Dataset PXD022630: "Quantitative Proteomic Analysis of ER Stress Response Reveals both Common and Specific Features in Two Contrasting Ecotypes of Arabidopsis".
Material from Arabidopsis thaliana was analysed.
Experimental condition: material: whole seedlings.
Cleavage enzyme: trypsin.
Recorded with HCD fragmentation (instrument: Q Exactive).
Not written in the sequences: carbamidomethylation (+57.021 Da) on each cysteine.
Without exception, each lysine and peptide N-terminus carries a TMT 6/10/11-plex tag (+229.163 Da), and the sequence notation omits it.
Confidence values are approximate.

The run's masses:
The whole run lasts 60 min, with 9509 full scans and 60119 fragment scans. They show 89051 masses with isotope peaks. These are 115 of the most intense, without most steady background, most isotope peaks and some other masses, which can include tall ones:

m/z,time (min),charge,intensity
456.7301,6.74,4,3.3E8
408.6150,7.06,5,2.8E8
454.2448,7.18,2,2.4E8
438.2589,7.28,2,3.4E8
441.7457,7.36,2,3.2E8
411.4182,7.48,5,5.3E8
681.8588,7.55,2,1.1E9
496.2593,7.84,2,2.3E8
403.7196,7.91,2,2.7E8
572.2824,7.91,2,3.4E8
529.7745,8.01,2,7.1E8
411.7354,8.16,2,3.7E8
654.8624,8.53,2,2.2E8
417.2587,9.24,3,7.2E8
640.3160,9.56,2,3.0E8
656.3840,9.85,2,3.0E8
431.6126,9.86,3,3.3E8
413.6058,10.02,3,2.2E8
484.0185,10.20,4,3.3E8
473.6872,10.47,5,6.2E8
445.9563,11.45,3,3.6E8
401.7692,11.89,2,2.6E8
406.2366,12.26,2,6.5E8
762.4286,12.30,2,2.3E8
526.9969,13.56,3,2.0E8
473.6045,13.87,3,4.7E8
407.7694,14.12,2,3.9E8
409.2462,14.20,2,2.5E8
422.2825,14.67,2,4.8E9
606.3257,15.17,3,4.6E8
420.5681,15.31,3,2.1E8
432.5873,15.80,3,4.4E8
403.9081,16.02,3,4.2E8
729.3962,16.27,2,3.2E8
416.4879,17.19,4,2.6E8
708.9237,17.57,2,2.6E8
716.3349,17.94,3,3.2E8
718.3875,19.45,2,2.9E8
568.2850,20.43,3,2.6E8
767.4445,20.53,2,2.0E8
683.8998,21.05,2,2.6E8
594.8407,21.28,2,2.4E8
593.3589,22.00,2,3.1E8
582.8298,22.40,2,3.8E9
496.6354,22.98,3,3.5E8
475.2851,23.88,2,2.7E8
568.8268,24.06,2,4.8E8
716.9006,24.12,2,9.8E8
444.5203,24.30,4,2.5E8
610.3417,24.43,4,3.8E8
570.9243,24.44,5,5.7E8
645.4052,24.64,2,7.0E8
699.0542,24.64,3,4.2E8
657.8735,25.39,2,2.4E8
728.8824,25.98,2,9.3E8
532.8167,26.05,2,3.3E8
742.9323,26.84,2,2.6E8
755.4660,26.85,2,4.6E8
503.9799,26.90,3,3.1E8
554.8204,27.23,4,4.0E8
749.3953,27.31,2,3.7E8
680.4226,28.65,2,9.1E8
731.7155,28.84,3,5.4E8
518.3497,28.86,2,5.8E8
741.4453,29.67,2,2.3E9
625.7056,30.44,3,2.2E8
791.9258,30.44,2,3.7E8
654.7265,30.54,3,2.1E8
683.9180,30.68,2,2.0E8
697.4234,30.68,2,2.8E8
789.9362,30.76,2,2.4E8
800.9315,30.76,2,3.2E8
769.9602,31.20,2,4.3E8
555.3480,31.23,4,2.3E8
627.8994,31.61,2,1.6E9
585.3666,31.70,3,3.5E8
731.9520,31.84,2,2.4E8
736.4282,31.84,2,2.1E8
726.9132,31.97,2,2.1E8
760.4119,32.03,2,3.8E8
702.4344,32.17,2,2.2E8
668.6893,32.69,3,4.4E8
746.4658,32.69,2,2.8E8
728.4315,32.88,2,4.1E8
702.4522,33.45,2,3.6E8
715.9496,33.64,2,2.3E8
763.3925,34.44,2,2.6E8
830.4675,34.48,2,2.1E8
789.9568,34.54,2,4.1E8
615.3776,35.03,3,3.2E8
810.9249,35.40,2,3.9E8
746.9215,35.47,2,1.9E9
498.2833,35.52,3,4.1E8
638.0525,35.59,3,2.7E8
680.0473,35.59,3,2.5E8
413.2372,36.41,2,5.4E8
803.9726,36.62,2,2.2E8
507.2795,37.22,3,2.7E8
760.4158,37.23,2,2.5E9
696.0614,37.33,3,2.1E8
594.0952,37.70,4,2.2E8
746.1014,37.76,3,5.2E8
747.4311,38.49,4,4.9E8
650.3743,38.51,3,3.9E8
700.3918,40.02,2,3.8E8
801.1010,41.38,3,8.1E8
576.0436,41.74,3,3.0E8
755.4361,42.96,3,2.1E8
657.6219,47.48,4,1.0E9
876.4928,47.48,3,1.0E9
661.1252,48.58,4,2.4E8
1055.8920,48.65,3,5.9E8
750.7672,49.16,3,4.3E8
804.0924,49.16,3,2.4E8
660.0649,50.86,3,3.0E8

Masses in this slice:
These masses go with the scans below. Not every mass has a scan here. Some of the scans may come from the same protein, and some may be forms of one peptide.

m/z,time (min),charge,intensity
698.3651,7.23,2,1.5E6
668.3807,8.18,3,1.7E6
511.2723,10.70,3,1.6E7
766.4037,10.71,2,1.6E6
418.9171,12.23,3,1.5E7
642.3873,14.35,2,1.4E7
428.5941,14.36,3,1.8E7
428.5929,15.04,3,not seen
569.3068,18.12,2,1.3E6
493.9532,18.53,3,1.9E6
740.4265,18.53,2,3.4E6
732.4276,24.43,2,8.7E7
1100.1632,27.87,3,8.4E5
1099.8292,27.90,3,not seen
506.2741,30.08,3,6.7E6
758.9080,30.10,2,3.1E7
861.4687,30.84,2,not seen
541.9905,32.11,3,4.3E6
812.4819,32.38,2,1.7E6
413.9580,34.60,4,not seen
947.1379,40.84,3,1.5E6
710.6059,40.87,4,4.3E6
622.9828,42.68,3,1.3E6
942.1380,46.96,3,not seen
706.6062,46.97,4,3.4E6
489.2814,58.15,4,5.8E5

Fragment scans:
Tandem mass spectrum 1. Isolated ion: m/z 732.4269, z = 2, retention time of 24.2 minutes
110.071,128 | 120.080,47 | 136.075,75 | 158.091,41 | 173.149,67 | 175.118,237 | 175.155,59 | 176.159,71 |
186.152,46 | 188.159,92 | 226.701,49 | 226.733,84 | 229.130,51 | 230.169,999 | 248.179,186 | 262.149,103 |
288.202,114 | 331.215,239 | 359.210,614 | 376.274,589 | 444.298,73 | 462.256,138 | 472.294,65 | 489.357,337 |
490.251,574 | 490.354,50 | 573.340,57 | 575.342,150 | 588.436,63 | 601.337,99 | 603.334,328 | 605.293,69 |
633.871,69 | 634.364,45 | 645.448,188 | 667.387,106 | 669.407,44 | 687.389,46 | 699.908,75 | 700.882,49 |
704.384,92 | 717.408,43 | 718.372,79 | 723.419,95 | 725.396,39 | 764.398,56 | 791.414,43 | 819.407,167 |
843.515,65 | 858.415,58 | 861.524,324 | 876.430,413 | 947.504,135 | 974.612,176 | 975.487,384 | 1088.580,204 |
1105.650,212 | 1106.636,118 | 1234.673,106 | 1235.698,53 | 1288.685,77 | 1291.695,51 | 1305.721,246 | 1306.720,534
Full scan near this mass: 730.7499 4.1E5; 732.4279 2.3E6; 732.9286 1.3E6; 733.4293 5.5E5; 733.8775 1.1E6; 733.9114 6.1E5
Suggested sequence: EMIESGVIK - 0.99
Labelled peaks:
| m/z | ion |
|---|---|
| 230.169 | tag ion |
| 359.210 | b1 |
| 376.274 | y1 |
| 490.251 | b2 |
| 876.430 | b6 |
| 975.487 | b7 |
| 489.357 | y2 |
| 603.334 | b3 |
| 861.524 | y6 |
| 331.215 | a1 |
| 1105.650 | y8 |
| 1088.580 | b8 |
| 645.448 | y4 |
| 974.612 | y7 |
| 819.407 | b5 |
| 575.342 | a3 |
| 462.256 | a2 |
| 947.504 | a7 |
| 1106.636 | y8 isotope |
| 723.419 | precursor-H2O++ |
| 843.515 | y6-H2O |
| 858.415 | b6-H2O |
| 490.354 | y2 isotope |
| 791.414 | a5 |

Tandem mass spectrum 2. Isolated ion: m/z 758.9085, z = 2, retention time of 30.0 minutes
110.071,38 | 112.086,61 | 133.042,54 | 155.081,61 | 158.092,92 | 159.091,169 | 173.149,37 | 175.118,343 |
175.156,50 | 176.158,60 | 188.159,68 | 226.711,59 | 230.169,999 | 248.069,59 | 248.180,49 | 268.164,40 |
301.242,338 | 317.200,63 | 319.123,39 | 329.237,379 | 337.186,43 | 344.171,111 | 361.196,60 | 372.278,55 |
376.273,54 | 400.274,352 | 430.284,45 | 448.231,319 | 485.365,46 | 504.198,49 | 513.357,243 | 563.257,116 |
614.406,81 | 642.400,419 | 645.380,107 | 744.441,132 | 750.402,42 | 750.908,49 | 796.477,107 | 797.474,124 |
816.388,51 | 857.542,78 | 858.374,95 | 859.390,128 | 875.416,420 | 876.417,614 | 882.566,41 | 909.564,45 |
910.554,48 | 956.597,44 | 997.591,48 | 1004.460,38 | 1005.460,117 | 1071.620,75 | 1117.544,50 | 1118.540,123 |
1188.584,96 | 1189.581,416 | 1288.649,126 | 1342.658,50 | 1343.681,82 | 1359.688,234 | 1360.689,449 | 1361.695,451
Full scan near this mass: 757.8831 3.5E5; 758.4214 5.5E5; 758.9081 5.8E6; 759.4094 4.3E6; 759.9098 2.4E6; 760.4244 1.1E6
Suggested sequence: VALEPGISCWR - 0.99
Labelled peaks:
| m/z | ion |
|---|---|
| 230.169 | tag ion |
| 875.416 | y7 |
| 642.400 | b4 |
| 329.237 | b1 |
| 400.274 | b2 |
| 175.118 | y1 |
| 301.242 | a1 |
| 513.357 | b3 |
| 159.091 | W immonium |
| 344.171 | y2-NH3 |
| 796.477 | b6 |
| 1188.584 | y10 |
| 158.092 | y1-NH3 |
| 614.406 | a4 |
| 112.086 | R-NH3 immonium |
| 361.196 | y2 |
| 372.278 | a2 |
| 133.042 | C(cam) immonium |
| 1117.544 | y9 |
| 504.198 | y3-NH3 |
| 750.908 | precursor-NH3++ isotope |
| 910.554 | b7 isotope |
| 485.365 | a3 |
| 909.564 | b7 |
| 750.402 | precursor-NH3++ |
| 268.164 | internal PGI |
| 1004.460 | y8 |

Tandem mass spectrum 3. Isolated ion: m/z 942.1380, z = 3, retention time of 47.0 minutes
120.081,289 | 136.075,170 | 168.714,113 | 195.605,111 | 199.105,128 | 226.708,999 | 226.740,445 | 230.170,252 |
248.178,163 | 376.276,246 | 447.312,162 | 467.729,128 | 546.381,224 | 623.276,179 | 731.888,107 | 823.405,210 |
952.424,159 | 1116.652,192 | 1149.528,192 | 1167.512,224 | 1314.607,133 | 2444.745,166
Suggested sequence: YDDLSEQSFYMVGGIDEVVAK at M+1 - 0.90
Labelled peaks:
| m/z | ion |
|---|---|
| 120.081 | F immonium |
| 230.170 | tag ion |
| 376.276 | y1 |
| 546.381 | y3 |
| 823.405 | b5 |
| 1116.652 | y9 |
| 1149.528 | b8-H2O |
| 623.276 | b3 |
| 136.075 | Y immonium |
| 447.312 | y2 |
| 1314.607 | b9 |

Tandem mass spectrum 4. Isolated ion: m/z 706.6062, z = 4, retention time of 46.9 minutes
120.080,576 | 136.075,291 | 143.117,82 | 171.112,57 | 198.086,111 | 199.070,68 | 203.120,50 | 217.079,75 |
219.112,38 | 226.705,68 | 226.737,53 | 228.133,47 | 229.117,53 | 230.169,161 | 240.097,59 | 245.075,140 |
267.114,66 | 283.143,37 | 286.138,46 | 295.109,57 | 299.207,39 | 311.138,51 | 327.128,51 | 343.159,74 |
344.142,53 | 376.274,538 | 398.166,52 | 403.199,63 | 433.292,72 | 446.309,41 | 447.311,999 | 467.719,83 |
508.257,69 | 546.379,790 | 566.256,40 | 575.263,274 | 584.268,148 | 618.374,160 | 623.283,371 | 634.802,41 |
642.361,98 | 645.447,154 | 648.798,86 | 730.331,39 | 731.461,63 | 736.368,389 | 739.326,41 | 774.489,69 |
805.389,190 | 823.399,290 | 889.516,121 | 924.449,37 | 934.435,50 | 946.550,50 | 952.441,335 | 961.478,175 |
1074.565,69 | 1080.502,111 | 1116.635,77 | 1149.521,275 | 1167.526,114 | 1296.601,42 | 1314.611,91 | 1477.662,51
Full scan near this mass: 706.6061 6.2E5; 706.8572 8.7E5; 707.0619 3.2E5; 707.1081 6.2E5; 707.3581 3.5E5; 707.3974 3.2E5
Suggested sequence: YDDLSEQSFYMVGGIDEVVAK - 0.99
Labelled peaks:
| m/z | ion |
|---|---|
| 447.311 | y2 |
| 546.379 | y3 |
| 120.080 | F immonium |
| 376.274 | y1 |
| 736.368 | b4 |
| 623.283 | b3 |
| 952.441 | b6 |
| 136.075 | Y immonium |
| 823.399 | b5 |
| 1149.521 | b8-H2O |
| 805.389 | b5-H2O |
| 230.169 | tag ion |
| 645.447 | y4 |
| 245.075 | internal DE |
| 889.516 | y6 |
| 1167.526 | b8 |
| 1080.502 | b7 |
| 143.117 | internal GI-CO |
| 1116.635 | y9 |
| 217.079 | internal SE |
| 343.159 | internal GGID |
| 774.489 | y5 |
| 508.257 | b2 |
| 199.070 | internal SE-H2O |
| 267.114 | internal YM-CO |
| 171.112 | internal GI |
| 295.109 | internal YM |
| 229.117 | internal DL |
| 344.142 | internal DDL |
| 398.166 | internal SFY |
| 311.138 | internal FY |
| 1477.662 | b10 |
| 934.435 | b6-H2O |
| 228.133 | internal GGI |
| 286.138 | internal GID |
| 924.449 | a6 |
| 283.143 | internal FY-CO |

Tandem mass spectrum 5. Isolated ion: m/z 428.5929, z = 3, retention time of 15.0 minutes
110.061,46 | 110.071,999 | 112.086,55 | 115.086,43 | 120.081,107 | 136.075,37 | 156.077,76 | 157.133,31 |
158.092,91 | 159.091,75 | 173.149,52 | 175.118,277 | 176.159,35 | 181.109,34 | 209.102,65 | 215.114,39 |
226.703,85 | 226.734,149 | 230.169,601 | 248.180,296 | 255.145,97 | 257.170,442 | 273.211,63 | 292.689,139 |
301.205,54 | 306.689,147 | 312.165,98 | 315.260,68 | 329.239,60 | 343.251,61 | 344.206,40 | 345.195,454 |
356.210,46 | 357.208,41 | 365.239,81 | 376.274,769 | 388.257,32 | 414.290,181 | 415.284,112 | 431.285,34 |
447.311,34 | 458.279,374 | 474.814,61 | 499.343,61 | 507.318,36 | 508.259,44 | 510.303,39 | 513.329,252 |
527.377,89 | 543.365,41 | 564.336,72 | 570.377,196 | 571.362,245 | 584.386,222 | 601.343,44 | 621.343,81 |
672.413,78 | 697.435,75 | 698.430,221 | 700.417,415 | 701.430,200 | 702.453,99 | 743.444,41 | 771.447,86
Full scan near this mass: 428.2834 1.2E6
Suggested sequence: DILEAHK - 0.99
Labelled peaks:
| m/z | ion |
|---|---|
| 110.071 | H immonium |
| 376.274 | y1 |
| 230.169 | tag ion |
| 345.195 | b1 |
| 257.170 | y2++ |
| 700.417 | b4 |
| 458.279 | b2 |
| 513.329 | y2 |
| 571.362 | b3 |
| 701.430 | b4 isotope |
| 292.689 | y3++ |
| 771.447 | b5 |
| 672.413 | a4 |
| 209.102 | internal AH |
| 743.444 | a5 |
| 543.365 | a3 |
| 357.208 | y4++ |
| 181.109 | internal AH-CO |

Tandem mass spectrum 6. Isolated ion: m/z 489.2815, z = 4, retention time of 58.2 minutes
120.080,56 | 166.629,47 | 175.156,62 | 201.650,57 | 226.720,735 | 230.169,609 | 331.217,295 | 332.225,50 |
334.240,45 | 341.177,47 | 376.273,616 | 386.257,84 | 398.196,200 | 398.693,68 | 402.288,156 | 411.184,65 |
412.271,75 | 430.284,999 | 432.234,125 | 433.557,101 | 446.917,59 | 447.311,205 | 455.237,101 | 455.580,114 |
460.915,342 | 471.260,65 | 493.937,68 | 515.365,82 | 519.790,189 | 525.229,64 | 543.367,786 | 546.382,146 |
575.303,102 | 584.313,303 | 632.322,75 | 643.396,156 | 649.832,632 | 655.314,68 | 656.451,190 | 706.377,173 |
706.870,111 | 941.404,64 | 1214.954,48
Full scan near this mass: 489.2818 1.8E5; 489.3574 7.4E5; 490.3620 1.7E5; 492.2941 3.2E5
Suggested sequence: TVLIMELINNVAK with a calcium ion in place of two protons (+37.947 Da) (unlocalised) - 0.90
Labelled peaks:
| m/z | ion |
|---|---|
| 430.284 | b2 |
| 543.367 | b3 |
| 649.832 | y9++ |
| 376.273 | y1 |
| 230.169 | tag ion |
| 584.313 | y8++ |
| 331.217 | b1 |
| 447.311 | y2 |
| 656.451 | b4 |
| 706.377 | y10++ |
| 402.288 | a2 |
| 643.396 | y4-NH3 |
| 546.382 | y3 |
| 706.870 | y10++ isotope |
| 575.303 | y8-H2O++ |
| 412.271 | b2-H2O |
| 332.225 | b1 isotope |

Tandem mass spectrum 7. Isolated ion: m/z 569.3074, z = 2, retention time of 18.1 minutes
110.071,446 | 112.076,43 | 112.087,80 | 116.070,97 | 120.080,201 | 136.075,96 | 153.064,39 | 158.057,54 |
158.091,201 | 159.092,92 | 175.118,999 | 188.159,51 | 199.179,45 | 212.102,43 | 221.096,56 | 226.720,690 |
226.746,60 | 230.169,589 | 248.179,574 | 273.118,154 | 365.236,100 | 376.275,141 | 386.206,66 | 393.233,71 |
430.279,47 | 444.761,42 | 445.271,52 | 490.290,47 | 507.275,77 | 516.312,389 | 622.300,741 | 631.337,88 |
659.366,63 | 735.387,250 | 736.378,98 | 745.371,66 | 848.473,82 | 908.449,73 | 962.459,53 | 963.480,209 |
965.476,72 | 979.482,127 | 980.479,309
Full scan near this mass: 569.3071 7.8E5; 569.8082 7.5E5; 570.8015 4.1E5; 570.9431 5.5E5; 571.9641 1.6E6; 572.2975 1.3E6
Suggested sequence: YNDLLDR - 0.99
Labelled peaks:
| m/z | ion |
|---|---|
| 175.118 | y1 |
| 622.300 | b3 |
| 230.169 | tag ion |
| 516.312 | y4 |
| 735.387 | b4 |
| 963.480 | b6 |
| 158.091 | y1-NH3 |
| 273.118 | y2-NH3 |
| 365.236 | a1 |
| 736.378 | b4 isotope |
| 136.075 | Y immonium |
| 631.337 | y5 |
| 848.473 | b5 |
| 112.087 | R-NH3 immonium |
| 507.275 | b2 |
| 393.233 | b1 |
| 386.206 | y3-NH3 |
| 745.371 | y6 |

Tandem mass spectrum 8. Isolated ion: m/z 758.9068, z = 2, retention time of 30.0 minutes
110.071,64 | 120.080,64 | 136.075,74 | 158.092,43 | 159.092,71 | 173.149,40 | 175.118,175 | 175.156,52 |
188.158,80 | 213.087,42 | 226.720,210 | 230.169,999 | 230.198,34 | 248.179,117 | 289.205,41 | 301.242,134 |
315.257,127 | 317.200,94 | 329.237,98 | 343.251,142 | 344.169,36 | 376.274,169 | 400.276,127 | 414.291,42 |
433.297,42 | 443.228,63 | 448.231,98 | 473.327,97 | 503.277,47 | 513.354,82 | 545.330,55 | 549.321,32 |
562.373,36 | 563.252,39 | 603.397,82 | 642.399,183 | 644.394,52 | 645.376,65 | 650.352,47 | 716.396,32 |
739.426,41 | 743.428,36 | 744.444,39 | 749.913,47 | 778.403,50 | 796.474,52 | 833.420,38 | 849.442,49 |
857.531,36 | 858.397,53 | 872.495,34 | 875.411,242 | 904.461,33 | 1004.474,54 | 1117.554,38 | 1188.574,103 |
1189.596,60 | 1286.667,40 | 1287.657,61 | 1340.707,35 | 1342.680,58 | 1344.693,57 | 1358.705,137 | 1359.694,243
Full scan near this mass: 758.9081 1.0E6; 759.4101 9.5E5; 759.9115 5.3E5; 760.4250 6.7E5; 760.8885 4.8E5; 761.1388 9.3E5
The same precursor as scan 2 and at about the same time. The peaks in common include scan 2's b3, b4, b6, y1, y7, y8, y9 and y10.
Suggested sequence: VALEPGISCWR - 0.99
Labelled peaks:
| m/z | ion |
|---|---|
| 230.169 | tag ion |
| 875.411 | y7 |
| 642.399 | b4 |
| 175.118 | y1 |
| 301.242 | a1 |
| 400.276 | b2 |
| 1188.574 | y10 |
| 329.237 | b1 |
| 513.354 | b3 |
| 159.092 | W immonium |
| 1189.596 | y10 isotope |
| 1342.680 | b10 |
| 1004.474 | y8 |
| 858.397 | y7-NH3 |
| 796.474 | b6 |
| 749.913 | precursor-H2O++ |
| 158.092 | y1-NH3 |
| 1117.554 | y9 |
| 344.169 | y2-NH3 |

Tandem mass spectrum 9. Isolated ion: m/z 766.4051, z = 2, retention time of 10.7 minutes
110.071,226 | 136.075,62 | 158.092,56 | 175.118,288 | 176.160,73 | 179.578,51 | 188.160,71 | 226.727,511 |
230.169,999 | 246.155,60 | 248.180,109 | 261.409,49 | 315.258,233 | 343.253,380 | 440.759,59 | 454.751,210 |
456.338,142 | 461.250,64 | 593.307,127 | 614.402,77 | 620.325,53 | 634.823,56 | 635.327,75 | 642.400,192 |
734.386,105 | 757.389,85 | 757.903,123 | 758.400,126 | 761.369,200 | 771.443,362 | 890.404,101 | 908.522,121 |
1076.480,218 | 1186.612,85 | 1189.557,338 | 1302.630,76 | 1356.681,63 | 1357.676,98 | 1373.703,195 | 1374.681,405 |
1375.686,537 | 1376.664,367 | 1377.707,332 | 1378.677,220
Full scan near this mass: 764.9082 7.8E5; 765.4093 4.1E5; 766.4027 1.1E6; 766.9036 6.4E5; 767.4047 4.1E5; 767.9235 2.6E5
Suggested sequence: ILGEEHYNTAR - 0.99
Labelled peaks:
| m/z | ion |
|---|---|
| 230.169 | tag ion |
| 343.253 | b1 |
| 771.443 | b5 |
| 1189.557 | y10 |
| 175.118 | y1 |
| 315.258 | a1 |
| 110.071 | H immonium |
| 1076.480 | y9 |
| 454.751 | b6++ |
| 761.369 | y6 |
| 642.400 | b4 |
| 456.338 | b2 |
| 593.307 | b8++ |
| 890.404 | y7 |
| 1357.676 | b10 |
| 614.402 | a4 |
| 635.327 | b9-NH3++ |
| 461.250 | y4 |
| 136.075 | Y immonium |
| 246.155 | y2 |
| 634.823 | b9-H2O++ |
| 158.092 | y1-NH3 |

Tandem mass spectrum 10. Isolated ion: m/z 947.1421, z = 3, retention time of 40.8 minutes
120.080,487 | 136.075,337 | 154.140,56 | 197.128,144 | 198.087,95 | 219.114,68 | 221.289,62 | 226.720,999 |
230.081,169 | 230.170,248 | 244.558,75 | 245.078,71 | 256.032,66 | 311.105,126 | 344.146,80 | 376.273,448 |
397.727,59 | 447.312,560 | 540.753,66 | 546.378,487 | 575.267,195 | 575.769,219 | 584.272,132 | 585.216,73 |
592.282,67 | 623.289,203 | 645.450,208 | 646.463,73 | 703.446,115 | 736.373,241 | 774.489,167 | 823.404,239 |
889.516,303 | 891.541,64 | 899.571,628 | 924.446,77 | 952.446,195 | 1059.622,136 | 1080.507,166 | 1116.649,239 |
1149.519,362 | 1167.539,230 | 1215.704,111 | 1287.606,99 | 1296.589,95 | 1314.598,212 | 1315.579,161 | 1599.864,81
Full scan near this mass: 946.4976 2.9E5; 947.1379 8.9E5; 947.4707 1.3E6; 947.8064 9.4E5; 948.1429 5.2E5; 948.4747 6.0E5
Compared with scan 4, this peptide measures about 16.01 Da heavier. Recurring here: that scan's b8, y1, y2, y3, y4, y5, y6 and y9.
Suggested sequence: YDDLSEQSFYM[Oxidation]VGGIDEVVAK - 0.99
Labelled peaks:
| m/z | ion |
|---|---|
| 447.312 | y2 |
| 120.080 | F immonium |
| 546.378 | y3 |
| 376.273 | y1 |
| 1149.519 | b8-H2O |
| 136.075 | Y immonium |
| 889.516 | y6 |
| 230.170 | tag ion |
| 736.373 | b4 |
| 823.404 | b5 |
| 1116.649 | y9 |
| 1167.539 | b8 |
| 1314.598 | b9 |
| 645.450 | y4 |
| 623.289 | b3 |
| 952.446 | b6 |
| 774.489 | y5 |
| 1080.507 | b7 |
| 1059.622 | y8 |
| 311.105 | internal YM[Oxidation] |
| 1215.704 | y10 |
| 1296.589 | b9-H2O |
| 344.146 | internal DDL |
| 924.446 | a6 |
| 646.463 | y4 isotope |
| 245.078 | internal DE |

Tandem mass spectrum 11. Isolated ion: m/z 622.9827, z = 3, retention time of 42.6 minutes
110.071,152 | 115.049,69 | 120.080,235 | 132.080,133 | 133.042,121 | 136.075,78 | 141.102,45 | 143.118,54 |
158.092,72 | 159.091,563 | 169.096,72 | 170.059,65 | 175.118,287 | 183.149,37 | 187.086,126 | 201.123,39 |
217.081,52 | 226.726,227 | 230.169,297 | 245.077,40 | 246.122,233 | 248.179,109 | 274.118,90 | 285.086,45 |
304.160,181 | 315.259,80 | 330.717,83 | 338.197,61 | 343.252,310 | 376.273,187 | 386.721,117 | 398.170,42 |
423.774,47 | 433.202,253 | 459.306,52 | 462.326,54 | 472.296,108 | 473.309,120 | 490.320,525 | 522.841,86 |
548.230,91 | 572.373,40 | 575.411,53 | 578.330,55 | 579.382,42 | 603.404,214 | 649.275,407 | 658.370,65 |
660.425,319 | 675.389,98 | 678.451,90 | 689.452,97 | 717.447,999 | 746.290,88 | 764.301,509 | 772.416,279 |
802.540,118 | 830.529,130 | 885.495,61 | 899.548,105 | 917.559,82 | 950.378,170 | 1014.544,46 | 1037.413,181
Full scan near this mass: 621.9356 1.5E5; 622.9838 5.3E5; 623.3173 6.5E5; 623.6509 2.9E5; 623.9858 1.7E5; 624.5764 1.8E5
Suggested sequence: LFIGGISWDTDEER - 0.99
Labelled peaks:
| m/z | ion |
|---|---|
| 717.447 | b5 |
| 159.091 | W immonium |
| 490.320 | b2 |
| 764.301 | y6 |
| 649.275 | y5 |
| 660.425 | b4 |
| 343.252 | b1 |
| 230.169 | tag ion |
| 175.118 | y1 |
| 433.202 | y3 |
| 120.080 | F immonium |
| 246.122 | internal SW-CO |
| 603.404 | b3 |
| 304.160 | y2 |
| 1037.413 | y8 |
| 950.378 | y7 |
| 830.529 | b6 |
| 802.540 | a6 |
| 899.548 | b7-H2O |
| 689.452 | a5 |
| 548.230 | y4 |
| 274.118 | internal SW |
| 746.290 | y6-H2O |
| 917.559 | b7 |
| 315.259 | a1 |
| 158.092 | y1-NH3 |
| 115.049 | internal GG |
| 462.326 | a2 |
| 575.411 | a3 |
| 217.081 | internal DT |
| 245.077 | internal DE |
| 201.123 | internal IS |

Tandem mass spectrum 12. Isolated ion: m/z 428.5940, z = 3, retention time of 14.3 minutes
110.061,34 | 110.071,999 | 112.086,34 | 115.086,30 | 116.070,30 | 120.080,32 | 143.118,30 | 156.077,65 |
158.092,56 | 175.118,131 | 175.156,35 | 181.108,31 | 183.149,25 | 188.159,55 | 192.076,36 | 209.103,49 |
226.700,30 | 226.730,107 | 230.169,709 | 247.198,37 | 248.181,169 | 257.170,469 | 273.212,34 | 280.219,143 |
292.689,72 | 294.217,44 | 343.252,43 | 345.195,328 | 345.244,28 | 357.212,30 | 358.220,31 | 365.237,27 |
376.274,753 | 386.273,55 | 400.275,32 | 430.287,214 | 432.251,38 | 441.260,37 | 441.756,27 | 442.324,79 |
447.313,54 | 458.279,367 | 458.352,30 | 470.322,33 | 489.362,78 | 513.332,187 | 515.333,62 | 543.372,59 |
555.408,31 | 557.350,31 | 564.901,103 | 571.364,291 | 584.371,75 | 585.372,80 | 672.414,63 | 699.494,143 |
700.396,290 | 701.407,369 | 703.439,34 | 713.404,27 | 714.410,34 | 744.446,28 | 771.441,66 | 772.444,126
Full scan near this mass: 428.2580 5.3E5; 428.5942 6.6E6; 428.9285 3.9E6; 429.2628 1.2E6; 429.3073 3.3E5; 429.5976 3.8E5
Same precursor as scan 5. The peaks in common include that scan's b2, b3, b5, y1, y2, y2++, y3++ and y4++.
Suggested sequence: DILEAHK - 0.99
Labelled peaks:
| m/z | ion |
|---|---|
| 110.071 | H immonium |
| 376.274 | y1 |
| 230.169 | tag ion |
| 257.170 | y2++ |
| 458.279 | b2 |
| 345.195 | b1 |
| 571.364 | b3 |
| 430.287 | a2 |
| 513.332 | y2 |
| 584.371 | y3 |
| 292.689 | y3++ |
| 771.441 | b5 |
| 543.372 | a3 |
| 209.103 | internal AH |
| 181.108 | internal AH-CO |
| 357.212 | y4++ |
| 713.404 | y4 |

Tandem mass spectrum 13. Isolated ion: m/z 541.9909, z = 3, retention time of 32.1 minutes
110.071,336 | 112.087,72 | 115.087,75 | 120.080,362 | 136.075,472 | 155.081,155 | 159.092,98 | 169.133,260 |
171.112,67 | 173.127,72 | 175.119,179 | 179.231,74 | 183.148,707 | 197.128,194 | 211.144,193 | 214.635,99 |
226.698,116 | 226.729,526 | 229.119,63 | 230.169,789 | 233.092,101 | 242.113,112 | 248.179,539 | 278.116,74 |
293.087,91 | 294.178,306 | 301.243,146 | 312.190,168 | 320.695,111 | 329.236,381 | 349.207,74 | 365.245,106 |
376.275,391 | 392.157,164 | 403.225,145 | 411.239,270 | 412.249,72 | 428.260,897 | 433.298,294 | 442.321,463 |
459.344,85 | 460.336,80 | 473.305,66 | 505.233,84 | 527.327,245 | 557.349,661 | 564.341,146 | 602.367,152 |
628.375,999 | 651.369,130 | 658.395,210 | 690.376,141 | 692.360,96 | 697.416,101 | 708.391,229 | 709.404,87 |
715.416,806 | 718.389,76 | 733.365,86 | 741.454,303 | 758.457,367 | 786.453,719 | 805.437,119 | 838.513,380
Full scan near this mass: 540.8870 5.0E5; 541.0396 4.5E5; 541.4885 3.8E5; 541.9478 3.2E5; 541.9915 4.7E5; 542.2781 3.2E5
Suggested sequence: VLN[Deamidated]TGAPITVPVGR - 0.99
Labelled peaks:
| m/z | ion |
|---|---|
| 628.375 | y6 |
| 428.260 | y4 |
| 715.416 | b5 |
| 230.169 | tag ion |
| 786.453 | b6 |
| 183.148 | internal PI-CO |
| 557.349 | b3 |
| 442.321 | b2 |
| 329.236 | b1 |
| 838.513 | y8 |
| 758.457 | a6 |
| 294.178 | internal PIT-H2O |
| 741.454 | y7 |
| 169.133 | internal VP-CO |
| 527.327 | y5 |
| 658.395 | b4 |
| 197.128 | internal VP |
| 211.144 | internal PI |
| 175.119 | y1 |
| 312.190 | internal PIT |
| 301.243 | a1 |
| 214.635 | y4++ |
| 112.087 | R-NH3 immonium |
| 229.119 | internal LN[Deamidated] |

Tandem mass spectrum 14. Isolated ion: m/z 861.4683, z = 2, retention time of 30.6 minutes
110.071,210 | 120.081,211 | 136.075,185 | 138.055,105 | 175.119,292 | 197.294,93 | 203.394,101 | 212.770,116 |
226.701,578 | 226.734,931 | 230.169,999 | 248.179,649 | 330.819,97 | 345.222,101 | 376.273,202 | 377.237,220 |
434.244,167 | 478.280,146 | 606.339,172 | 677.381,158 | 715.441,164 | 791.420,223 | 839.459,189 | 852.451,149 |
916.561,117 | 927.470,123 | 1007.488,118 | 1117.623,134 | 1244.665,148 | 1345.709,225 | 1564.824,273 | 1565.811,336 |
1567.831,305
Suggested sequence: FTQANSEVSALLGR - 0.99
Labelled peaks:
| m/z | ion |
|---|---|
| 230.169 | tag ion |
| 175.119 | y1 |
| 1345.709 | y13 |
| 791.420 | b5 |
| 377.237 | b1 |
| 120.081 | F immonium |
| 606.339 | b3 |
| 715.441 | y7 |
| 677.381 | b4 |
| 852.451 | precursor-H2O++ |
| 1244.665 | y12 |
| 478.280 | b2 |
| 1007.488 | b7 |
| 345.222 | y3 |

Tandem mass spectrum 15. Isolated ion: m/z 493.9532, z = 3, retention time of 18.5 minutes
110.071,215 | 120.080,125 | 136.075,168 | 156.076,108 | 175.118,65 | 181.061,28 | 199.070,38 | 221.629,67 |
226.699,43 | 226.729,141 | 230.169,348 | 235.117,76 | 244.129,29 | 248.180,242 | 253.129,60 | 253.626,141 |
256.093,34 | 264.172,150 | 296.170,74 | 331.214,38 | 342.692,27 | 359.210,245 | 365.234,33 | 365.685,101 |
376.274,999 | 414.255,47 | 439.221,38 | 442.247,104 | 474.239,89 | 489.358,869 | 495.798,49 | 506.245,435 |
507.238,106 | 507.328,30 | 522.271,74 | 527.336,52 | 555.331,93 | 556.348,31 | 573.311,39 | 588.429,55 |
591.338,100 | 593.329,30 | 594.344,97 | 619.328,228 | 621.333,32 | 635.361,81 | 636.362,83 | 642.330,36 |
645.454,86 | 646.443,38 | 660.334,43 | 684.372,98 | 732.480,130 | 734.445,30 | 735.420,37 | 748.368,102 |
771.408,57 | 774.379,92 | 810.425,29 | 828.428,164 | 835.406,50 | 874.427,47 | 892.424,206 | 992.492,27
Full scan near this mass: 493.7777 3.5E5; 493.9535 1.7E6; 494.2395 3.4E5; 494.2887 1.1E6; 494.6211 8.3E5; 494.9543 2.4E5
Against scan 1, the neutral mass is about 16.00 Da heavier. The peaks in common include that scan's b1, y1, y2 and y4. Shifted by that mass: scan 1's b2 to 506.245, b3 to 619.328, b5 to 835.406, b6 to 892.424.
Suggested sequence: EM[Oxidation]IESGVIK - 0.99
Labelled peaks:
| m/z | ion |
|---|---|
| 376.274 | y1 |
| 489.358 | y2 |
| 506.245 | b2 |
| 230.169 | tag ion |
| 359.210 | b1 |
| 619.328 | b3 |
| 892.424 | b6 |
| 828.428 | b6-CH4SO |
| 732.480 | y5 |
| 442.247 | b2-CH4SO |
| 748.368 | b4 |
| 591.338 | a3 |
| 684.372 | b4-CH4SO |
| 555.331 | b3-CH4SO |
| 645.454 | y4 |
| 771.408 | b5-CH4SO |
| 588.429 | y3 |
| 835.406 | b5 |
| 874.427 | b6-H2O |
| 331.214 | a1 |
| 244.129 | internal SGV |

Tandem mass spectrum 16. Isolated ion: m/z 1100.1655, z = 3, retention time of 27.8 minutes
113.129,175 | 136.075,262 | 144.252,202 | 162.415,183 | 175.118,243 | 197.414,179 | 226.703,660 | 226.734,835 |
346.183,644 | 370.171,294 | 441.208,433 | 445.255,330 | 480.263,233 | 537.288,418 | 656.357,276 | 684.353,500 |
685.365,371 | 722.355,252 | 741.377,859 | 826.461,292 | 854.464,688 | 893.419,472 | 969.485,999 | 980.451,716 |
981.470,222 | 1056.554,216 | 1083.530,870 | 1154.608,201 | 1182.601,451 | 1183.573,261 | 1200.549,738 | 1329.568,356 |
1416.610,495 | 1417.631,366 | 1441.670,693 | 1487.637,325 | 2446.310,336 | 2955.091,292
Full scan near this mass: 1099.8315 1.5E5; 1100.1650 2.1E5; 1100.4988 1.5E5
Suggested sequence: SYGFGIDNVGSDPSANASEGYSGNYNVGNR at M+1 - 0.98
Labelled peaks:
| m/z | ion |
|---|---|
| 969.485 | b7 |
| 1083.530 | b8 |
| 741.377 | b5 |
| 1200.549 | y11 |
| 980.451 | y9 |
| 1441.670 | b12 |
| 854.464 | b6 |
| 346.183 | y3 |
| 684.353 | b4 |
| 1416.610 | y13 |
| 893.419 | y8 |
| 1182.601 | b9 |
| 441.208 | internal PSANA |
| 537.288 | b3 |
| 685.365 | b4 isotope |
| 1417.631 | y13 isotope |
| 1329.568 | y12 |
| 445.255 | y4 |
| 1487.637 | y14 |
| 370.171 | internal PSAN |
| 826.461 | a6 |
| 656.357 | a4 |
| 136.075 | Y immonium |
| 722.355 | y6 |
| 175.118 | y1 |
| 480.263 | b2 |
| 981.470 | y9 isotope |
| 1154.608 | a9 |

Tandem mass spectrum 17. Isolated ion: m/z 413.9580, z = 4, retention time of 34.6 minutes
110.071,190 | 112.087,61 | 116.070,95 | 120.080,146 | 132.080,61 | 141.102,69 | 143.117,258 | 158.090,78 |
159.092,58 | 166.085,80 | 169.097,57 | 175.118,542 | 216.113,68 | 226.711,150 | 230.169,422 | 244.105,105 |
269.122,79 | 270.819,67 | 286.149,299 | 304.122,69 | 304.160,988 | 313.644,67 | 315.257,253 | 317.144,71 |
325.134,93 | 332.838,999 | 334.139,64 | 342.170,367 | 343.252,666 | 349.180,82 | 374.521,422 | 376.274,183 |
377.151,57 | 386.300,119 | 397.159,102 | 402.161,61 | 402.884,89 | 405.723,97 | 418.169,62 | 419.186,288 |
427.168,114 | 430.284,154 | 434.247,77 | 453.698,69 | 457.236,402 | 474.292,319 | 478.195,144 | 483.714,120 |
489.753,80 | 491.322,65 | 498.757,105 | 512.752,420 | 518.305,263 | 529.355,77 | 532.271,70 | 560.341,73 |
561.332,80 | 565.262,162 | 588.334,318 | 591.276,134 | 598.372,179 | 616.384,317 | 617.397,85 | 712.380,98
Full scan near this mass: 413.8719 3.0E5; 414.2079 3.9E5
Suggested sequence: IMNVLGEPIDER and a calcium ion in place of two protons (+37.947 Da), position not fixed by the fragments - 0.90
Labelled peaks:
| m/z | ion |
|---|---|
| 304.160 | y2 |
| 343.252 | b1 |
| 175.118 | y1 |
| 230.169 | tag ion |
| 474.292 | b2 |
| 588.334 | b3 |
| 286.149 | y2-H2O |
| 419.186 | y3 |
| 315.257 | a1 |
| 483.714 | y8++ |
| 427.168 | y7++ |
| 158.090 | y1-NH3 |
| 560.341 | a3 |
| 532.271 | y4 |
| 418.169 | y7-H2O++ |
| 112.087 | R-NH3 immonium |
| 402.161 | y3-NH3 |

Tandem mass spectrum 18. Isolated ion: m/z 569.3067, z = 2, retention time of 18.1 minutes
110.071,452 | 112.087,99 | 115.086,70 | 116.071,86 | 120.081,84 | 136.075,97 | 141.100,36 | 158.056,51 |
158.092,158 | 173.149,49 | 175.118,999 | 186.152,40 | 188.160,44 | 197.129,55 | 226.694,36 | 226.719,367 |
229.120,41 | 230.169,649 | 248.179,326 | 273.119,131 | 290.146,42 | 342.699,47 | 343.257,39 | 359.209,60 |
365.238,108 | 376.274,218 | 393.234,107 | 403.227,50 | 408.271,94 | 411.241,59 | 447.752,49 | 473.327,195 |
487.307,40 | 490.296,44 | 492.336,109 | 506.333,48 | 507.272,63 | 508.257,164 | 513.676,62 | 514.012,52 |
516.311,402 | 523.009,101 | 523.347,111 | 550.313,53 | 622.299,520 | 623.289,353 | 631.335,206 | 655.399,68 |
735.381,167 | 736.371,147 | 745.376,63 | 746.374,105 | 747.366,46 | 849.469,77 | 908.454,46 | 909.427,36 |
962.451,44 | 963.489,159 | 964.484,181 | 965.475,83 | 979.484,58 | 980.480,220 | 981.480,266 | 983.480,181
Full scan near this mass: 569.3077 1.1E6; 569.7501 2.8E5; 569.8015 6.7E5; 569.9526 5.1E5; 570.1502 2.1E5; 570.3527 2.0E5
Same precursor as scan 7 and at about the same time. Recurring here: scan 7's b2, b3, b4, b6, y1, y4, y5 and y6.
Suggested sequence: YNDLLDR - 0.99
Labelled peaks:
| m/z | ion |
|---|---|
| 175.118 | y1 |
| 230.169 | tag ion |
| 622.299 | b3 |
| 516.311 | y4 |
| 631.335 | y5 |
| 964.484 | b6 isotope |
| 735.381 | b4 |
| 963.489 | b6 |
| 158.092 | y1-NH3 |
| 273.119 | y2-NH3 |
| 365.238 | a1 |
| 393.234 | b1 |
| 112.087 | R-NH3 immonium |
| 136.075 | Y immonium |
| 965.475 | b6 2nd isotope |
| 507.272 | b2 |
| 745.376 | y6 |
| 403.227 | y3 |
| 290.146 | y2 |

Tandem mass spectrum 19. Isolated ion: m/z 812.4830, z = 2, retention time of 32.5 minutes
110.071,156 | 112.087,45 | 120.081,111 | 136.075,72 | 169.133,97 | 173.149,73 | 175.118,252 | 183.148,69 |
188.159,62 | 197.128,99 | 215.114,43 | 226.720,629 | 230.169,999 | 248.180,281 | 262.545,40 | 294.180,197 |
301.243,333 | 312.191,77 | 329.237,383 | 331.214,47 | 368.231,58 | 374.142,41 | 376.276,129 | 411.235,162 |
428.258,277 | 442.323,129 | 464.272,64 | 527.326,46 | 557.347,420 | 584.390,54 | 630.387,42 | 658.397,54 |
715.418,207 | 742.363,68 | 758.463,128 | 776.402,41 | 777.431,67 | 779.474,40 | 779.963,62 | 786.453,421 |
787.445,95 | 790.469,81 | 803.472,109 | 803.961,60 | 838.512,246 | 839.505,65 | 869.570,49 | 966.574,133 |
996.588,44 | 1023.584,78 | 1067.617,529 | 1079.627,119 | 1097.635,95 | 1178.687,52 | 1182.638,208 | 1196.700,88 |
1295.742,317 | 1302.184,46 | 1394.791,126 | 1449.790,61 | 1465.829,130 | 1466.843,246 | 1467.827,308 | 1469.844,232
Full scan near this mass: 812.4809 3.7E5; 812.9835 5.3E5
Same neutral mass as scan 13, in a different charge state and at about the same time. The peaks in common include scan 13's b3, b4, b5, b6, y1, y4, y5 and y8.
Suggested sequence: VLN[Deamidated]TGAPITVPVGR - 0.99
Labelled peaks:
| m/z | ion |
|---|---|
| 230.169 | tag ion |
| 1067.617 | y11 |
| 786.453 | b6 |
| 557.347 | b3 |
| 329.237 | b1 |
| 301.243 | a1 |
| 1295.742 | y13 |
| 428.258 | y4 |
| 175.118 | y1 |
| 838.512 | y8 |
| 1182.638 | y12 |
| 715.418 | b5 |
| 294.180 | internal PIT-H2O |
| 411.235 | y4-NH3 |
| 966.574 | y10 |
| 442.323 | b2 |
| 758.463 | a6 |
| 1079.627 | b9-H2O |
| 803.472 | precursor-H2O++ |
| 197.128 | internal VP |
| 169.133 | internal VP-CO |
| 787.445 | b6 isotope |
| 1097.635 | b9 |
| 1196.700 | b10 |
| 312.191 | internal PIT |
| 839.505 | y8 isotope |
| 803.961 | precursor-NH3++ |
| 658.397 | b4 |
| 1178.687 | b10-H2O |
| 331.214 | y3 |
| 527.326 | y5 |
| 112.087 | R-NH3 immonium |
| 996.588 | b8 |
| 215.114 | y2-NH3 |

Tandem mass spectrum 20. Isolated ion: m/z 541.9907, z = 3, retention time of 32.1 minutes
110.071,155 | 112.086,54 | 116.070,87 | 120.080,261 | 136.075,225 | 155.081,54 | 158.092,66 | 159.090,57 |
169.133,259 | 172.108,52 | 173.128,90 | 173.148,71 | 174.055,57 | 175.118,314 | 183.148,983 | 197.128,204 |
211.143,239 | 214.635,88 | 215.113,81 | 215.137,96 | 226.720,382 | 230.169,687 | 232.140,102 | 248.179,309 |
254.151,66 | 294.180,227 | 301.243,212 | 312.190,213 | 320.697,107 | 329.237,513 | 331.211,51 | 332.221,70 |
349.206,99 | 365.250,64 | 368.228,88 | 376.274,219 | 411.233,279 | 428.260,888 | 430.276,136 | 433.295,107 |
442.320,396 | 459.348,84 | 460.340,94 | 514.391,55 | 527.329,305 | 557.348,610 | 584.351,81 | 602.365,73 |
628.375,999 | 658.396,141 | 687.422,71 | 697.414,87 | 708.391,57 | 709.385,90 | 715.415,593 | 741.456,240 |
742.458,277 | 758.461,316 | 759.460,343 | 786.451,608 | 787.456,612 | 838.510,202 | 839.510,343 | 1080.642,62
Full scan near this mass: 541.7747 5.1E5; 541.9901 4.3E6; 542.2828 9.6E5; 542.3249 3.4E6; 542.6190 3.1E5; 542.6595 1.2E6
Same precursor as scan 13 and at about the same time. Shared peaks include that scan's b6, y1, y4, y4++, y5, y6, y7 and y8.
Suggested sequence: VLN[Deamidated]TGAPITVPVGR - 0.99
Labelled peaks:
| m/z | ion |
|---|---|
| 628.375 | y6 |
| 183.148 | internal PI-CO |
| 428.260 | y4 |
| 230.169 | tag ion |
| 787.456 | b6 isotope |
| 557.348 | b3 |
| 786.451 | b6 |
| 715.415 | b5 |
| 329.237 | b1 |
| 442.320 | b2 |
| 758.461 | a6 |
| 175.118 | y1 |
| 527.329 | y5 |
| 411.233 | y4-NH3 |
| 169.133 | internal VP-CO |
| 741.456 | y7 |
| 211.143 | internal PI |
| 294.180 | internal PIT-H2O |
| 312.190 | internal PIT |
| 301.243 | a1 |
| 197.128 | internal VP |
| 838.510 | y8 |
| 658.396 | b4 |
| 232.140 | y2 |
| 215.137 | internal IT |
| 214.635 | y4++ |
| 215.113 | y2-NH3 |
| 687.422 | a5 |
| 158.092 | y1-NH3 |
| 254.151 | internal PVG |
| 112.086 | R-NH3 immonium |
| 331.211 | y3 |

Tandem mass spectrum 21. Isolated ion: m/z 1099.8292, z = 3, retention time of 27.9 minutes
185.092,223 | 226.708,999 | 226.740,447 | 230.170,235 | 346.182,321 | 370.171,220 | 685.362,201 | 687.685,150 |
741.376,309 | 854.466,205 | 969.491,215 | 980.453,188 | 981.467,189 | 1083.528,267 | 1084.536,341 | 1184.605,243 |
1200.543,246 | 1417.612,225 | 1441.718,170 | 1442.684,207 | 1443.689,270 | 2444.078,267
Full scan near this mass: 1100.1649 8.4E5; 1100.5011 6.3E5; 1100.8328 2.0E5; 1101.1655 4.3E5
Suggested sequence: SYGFGIDNVGSDPSANASEGYSGNYNVGNR - 0.90
Labelled peaks:
| m/z | ion |
|---|---|
| 1084.536 | b8 isotope |
| 346.182 | y3 |
| 741.376 | b5 |
| 1083.528 | b8 |
| 2444.078 | y24 |
| 1200.543 | y11 |
| 230.170 | tag ion |
| 370.171 | internal PSAN |
| 969.491 | b7 |
| 854.466 | b6 |
| 981.467 | y9 isotope |
| 980.453 | y9 |
| 1441.718 | b12 |

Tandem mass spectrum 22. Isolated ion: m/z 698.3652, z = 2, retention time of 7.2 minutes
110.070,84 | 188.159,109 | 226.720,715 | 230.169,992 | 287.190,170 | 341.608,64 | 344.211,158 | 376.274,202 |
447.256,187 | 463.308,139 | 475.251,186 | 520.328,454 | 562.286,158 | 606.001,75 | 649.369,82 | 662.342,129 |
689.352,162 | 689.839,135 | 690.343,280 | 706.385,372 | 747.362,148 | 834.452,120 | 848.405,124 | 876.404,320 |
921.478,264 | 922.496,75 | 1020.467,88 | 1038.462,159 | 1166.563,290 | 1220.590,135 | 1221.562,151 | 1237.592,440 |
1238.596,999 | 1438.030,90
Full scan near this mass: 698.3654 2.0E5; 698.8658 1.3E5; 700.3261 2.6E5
Suggested sequence: GGMSQGEGSK - 0.99
Labelled peaks:
| m/z | ion |
|---|---|
| 230.169 | tag ion |
| 520.328 | y3 |
| 706.385 | y5 |
| 876.404 | b7 |
| 690.343 | b5 |
| 921.478 | y7 |
| 376.274 | y1 |
| 447.256 | a3 |
| 475.251 | b3 |
| 287.190 | b1 |
| 689.352 | precursor-H2O++ |
| 344.211 | b2 |
| 562.286 | b4 |
| 747.362 | b6 |
| 463.308 | y2 |
| 662.342 | a5 |
| 848.405 | a7 |
| 834.452 | y6 |
| 1020.467 | b9 |
| 649.369 | y4 |
| 922.496 | y7 isotope |

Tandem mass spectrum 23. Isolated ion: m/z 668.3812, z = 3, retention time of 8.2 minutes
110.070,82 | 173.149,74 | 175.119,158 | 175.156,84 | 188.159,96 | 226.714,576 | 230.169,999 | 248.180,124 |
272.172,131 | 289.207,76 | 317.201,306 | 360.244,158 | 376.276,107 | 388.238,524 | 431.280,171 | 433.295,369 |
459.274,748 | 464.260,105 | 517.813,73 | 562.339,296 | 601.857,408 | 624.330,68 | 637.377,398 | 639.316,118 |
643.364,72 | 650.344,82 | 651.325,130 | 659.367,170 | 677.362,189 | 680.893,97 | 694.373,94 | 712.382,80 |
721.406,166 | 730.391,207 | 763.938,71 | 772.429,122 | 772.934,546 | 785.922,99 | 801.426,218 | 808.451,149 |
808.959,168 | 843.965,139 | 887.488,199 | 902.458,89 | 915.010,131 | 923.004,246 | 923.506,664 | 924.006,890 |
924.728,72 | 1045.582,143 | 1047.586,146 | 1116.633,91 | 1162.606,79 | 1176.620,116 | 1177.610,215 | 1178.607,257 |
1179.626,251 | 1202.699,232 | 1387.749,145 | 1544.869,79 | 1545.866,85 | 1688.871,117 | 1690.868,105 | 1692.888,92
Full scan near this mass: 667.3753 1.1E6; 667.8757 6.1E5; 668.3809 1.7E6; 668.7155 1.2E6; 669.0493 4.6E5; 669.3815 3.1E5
Suggested sequence: SAAPSSAPAKDEGK - 0.99
Labelled peaks:
| m/z | ion |
|---|---|
| 230.169 | tag ion |
| 459.274 | b3 |
| 772.934 | y11++ |
| 388.238 | b2 |
| 601.857 | y7++ |
| 637.377 | y8++ |
| 433.295 | y2 |
| 317.201 | b1 |
| 562.339 | y3 |
| 1202.699 | y7 |
| 801.426 | b7 |
| 730.391 | b6 |
| 677.362 | y4 |
| 431.280 | a3 |
| 808.959 | y12++ isotope |
| 721.406 | b11++ |
| 360.244 | a2 |
| 808.451 | y12++ |
| 843.965 | y13++ |
| 376.276 | y1 |
| 785.922 | b12++ |
| 680.893 | y9++ |
| 1545.866 | y11 isotope |
| 712.382 | b6-H2O |
| 1544.869 | y11 |
| 289.207 | a1 |
| 517.813 | y5++ |
| 643.364 | b5 |
| 763.938 | y11-H2O++ |

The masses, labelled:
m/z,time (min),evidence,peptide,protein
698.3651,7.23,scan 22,GGMSQGEGSK,SDH
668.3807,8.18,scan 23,SAAPSSAPAKDEGK,At5g08670 (or a close relative)
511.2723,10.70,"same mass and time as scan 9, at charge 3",ILGEEHYNTAR,At5g08670 (or a close relative)
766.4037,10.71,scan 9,ILGEEHYNTAR,At5g08670 (or a close relative)
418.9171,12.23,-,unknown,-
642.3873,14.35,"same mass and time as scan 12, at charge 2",DILEAHK,psaA
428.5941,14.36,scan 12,DILEAHK,psaA
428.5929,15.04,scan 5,DILEAHK,psaA
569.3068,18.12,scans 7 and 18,YNDLLDR,psaA
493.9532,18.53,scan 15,EM[Oxidation]IESGVIK,At5g08670 (or a close relative)
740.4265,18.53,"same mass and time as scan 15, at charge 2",EM[Oxidation]IESGVIK,At5g08670 (or a close relative)
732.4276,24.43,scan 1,EMIESGVIK,At5g08670 (or a close relative)
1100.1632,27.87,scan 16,SYGFGIDNVGSDPSANASEGYSGNYNVGNR at M+1,HnRNP-like protein (Q9SU99)
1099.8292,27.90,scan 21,SYGFGIDNVGSDPSANASEGYSGNYNVGNR,HnRNP-like protein (Q9SU99)
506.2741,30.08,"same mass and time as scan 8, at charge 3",VALEPGISCWR,SDH
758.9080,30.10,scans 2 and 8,VALEPGISCWR,SDH
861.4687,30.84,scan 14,FTQANSEVSALLGR,At5g08670 (or a close relative)
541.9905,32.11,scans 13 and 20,VLN[Deamidated]TGAPITVPVGR,At5g08670 (or a close relative)
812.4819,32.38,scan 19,VLN[Deamidated]TGAPITVPVGR,At5g08670 (or a close relative)
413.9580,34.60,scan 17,IMNVLGEPIDER + a calcium ion in place of two protons (+37.947 Da) (site open),At5g08670 (or a close relative)
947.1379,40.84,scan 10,YDDLSEQSFYM[Oxidation]VGGIDEVVAK,At5g08670 (or a close relative)
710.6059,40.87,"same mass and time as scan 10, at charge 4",YDDLSEQSFYM[Oxidation]VGGIDEVVAK,At5g08670 (or a close relative)
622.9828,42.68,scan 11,LFIGGISWDTDEER,HnRNP-like protein (Q9SU99)
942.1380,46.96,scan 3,YDDLSEQSFYMVGGIDEVVAK at M+1,At5g08670 (or a close relative)
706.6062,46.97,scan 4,YDDLSEQSFYMVGGIDEVVAK,At5g08670 (or a close relative)
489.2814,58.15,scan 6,"TVLIMELINNVAK, carrying a calcium ion in place of two protons (+37.947 Da) at an undetermined site",At5g08670 (or a close relative)

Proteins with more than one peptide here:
- Scans 1, 3, 4, 6, 9, 10, 13, 14, 15, 17, 19, 20 and 23: 8 peptides of ATP synthase subunit beta-1, mitochondrial (At5g08670, P83483). These scans cover residues 59-72, 150-163, 169-180, 238-250, 274-282, 338-351, 439-449 and 526-546 of its 556 residues. Each could also come from a close relative.
- Scans 2, 8 and 22: 2 peptides of Sorbitol dehydrogenase (SDH, Q9FJ95). These scans cover residues 4-13 and 101-111 of its 364 residues.
- Scans 5, 7, 12 and 18: 2 peptides of Photosystem I P700 chlorophyll a apoprotein A1 (psaA, P56766). These scans cover residues 321-327 and 420-426 of its 750 residues.
- Scans 11, 16 and 21: 2 peptides of HnRNP-like protein (At4g26650, Q9SU99). These scans cover residues 10-23 and 411-440 of its 524 residues.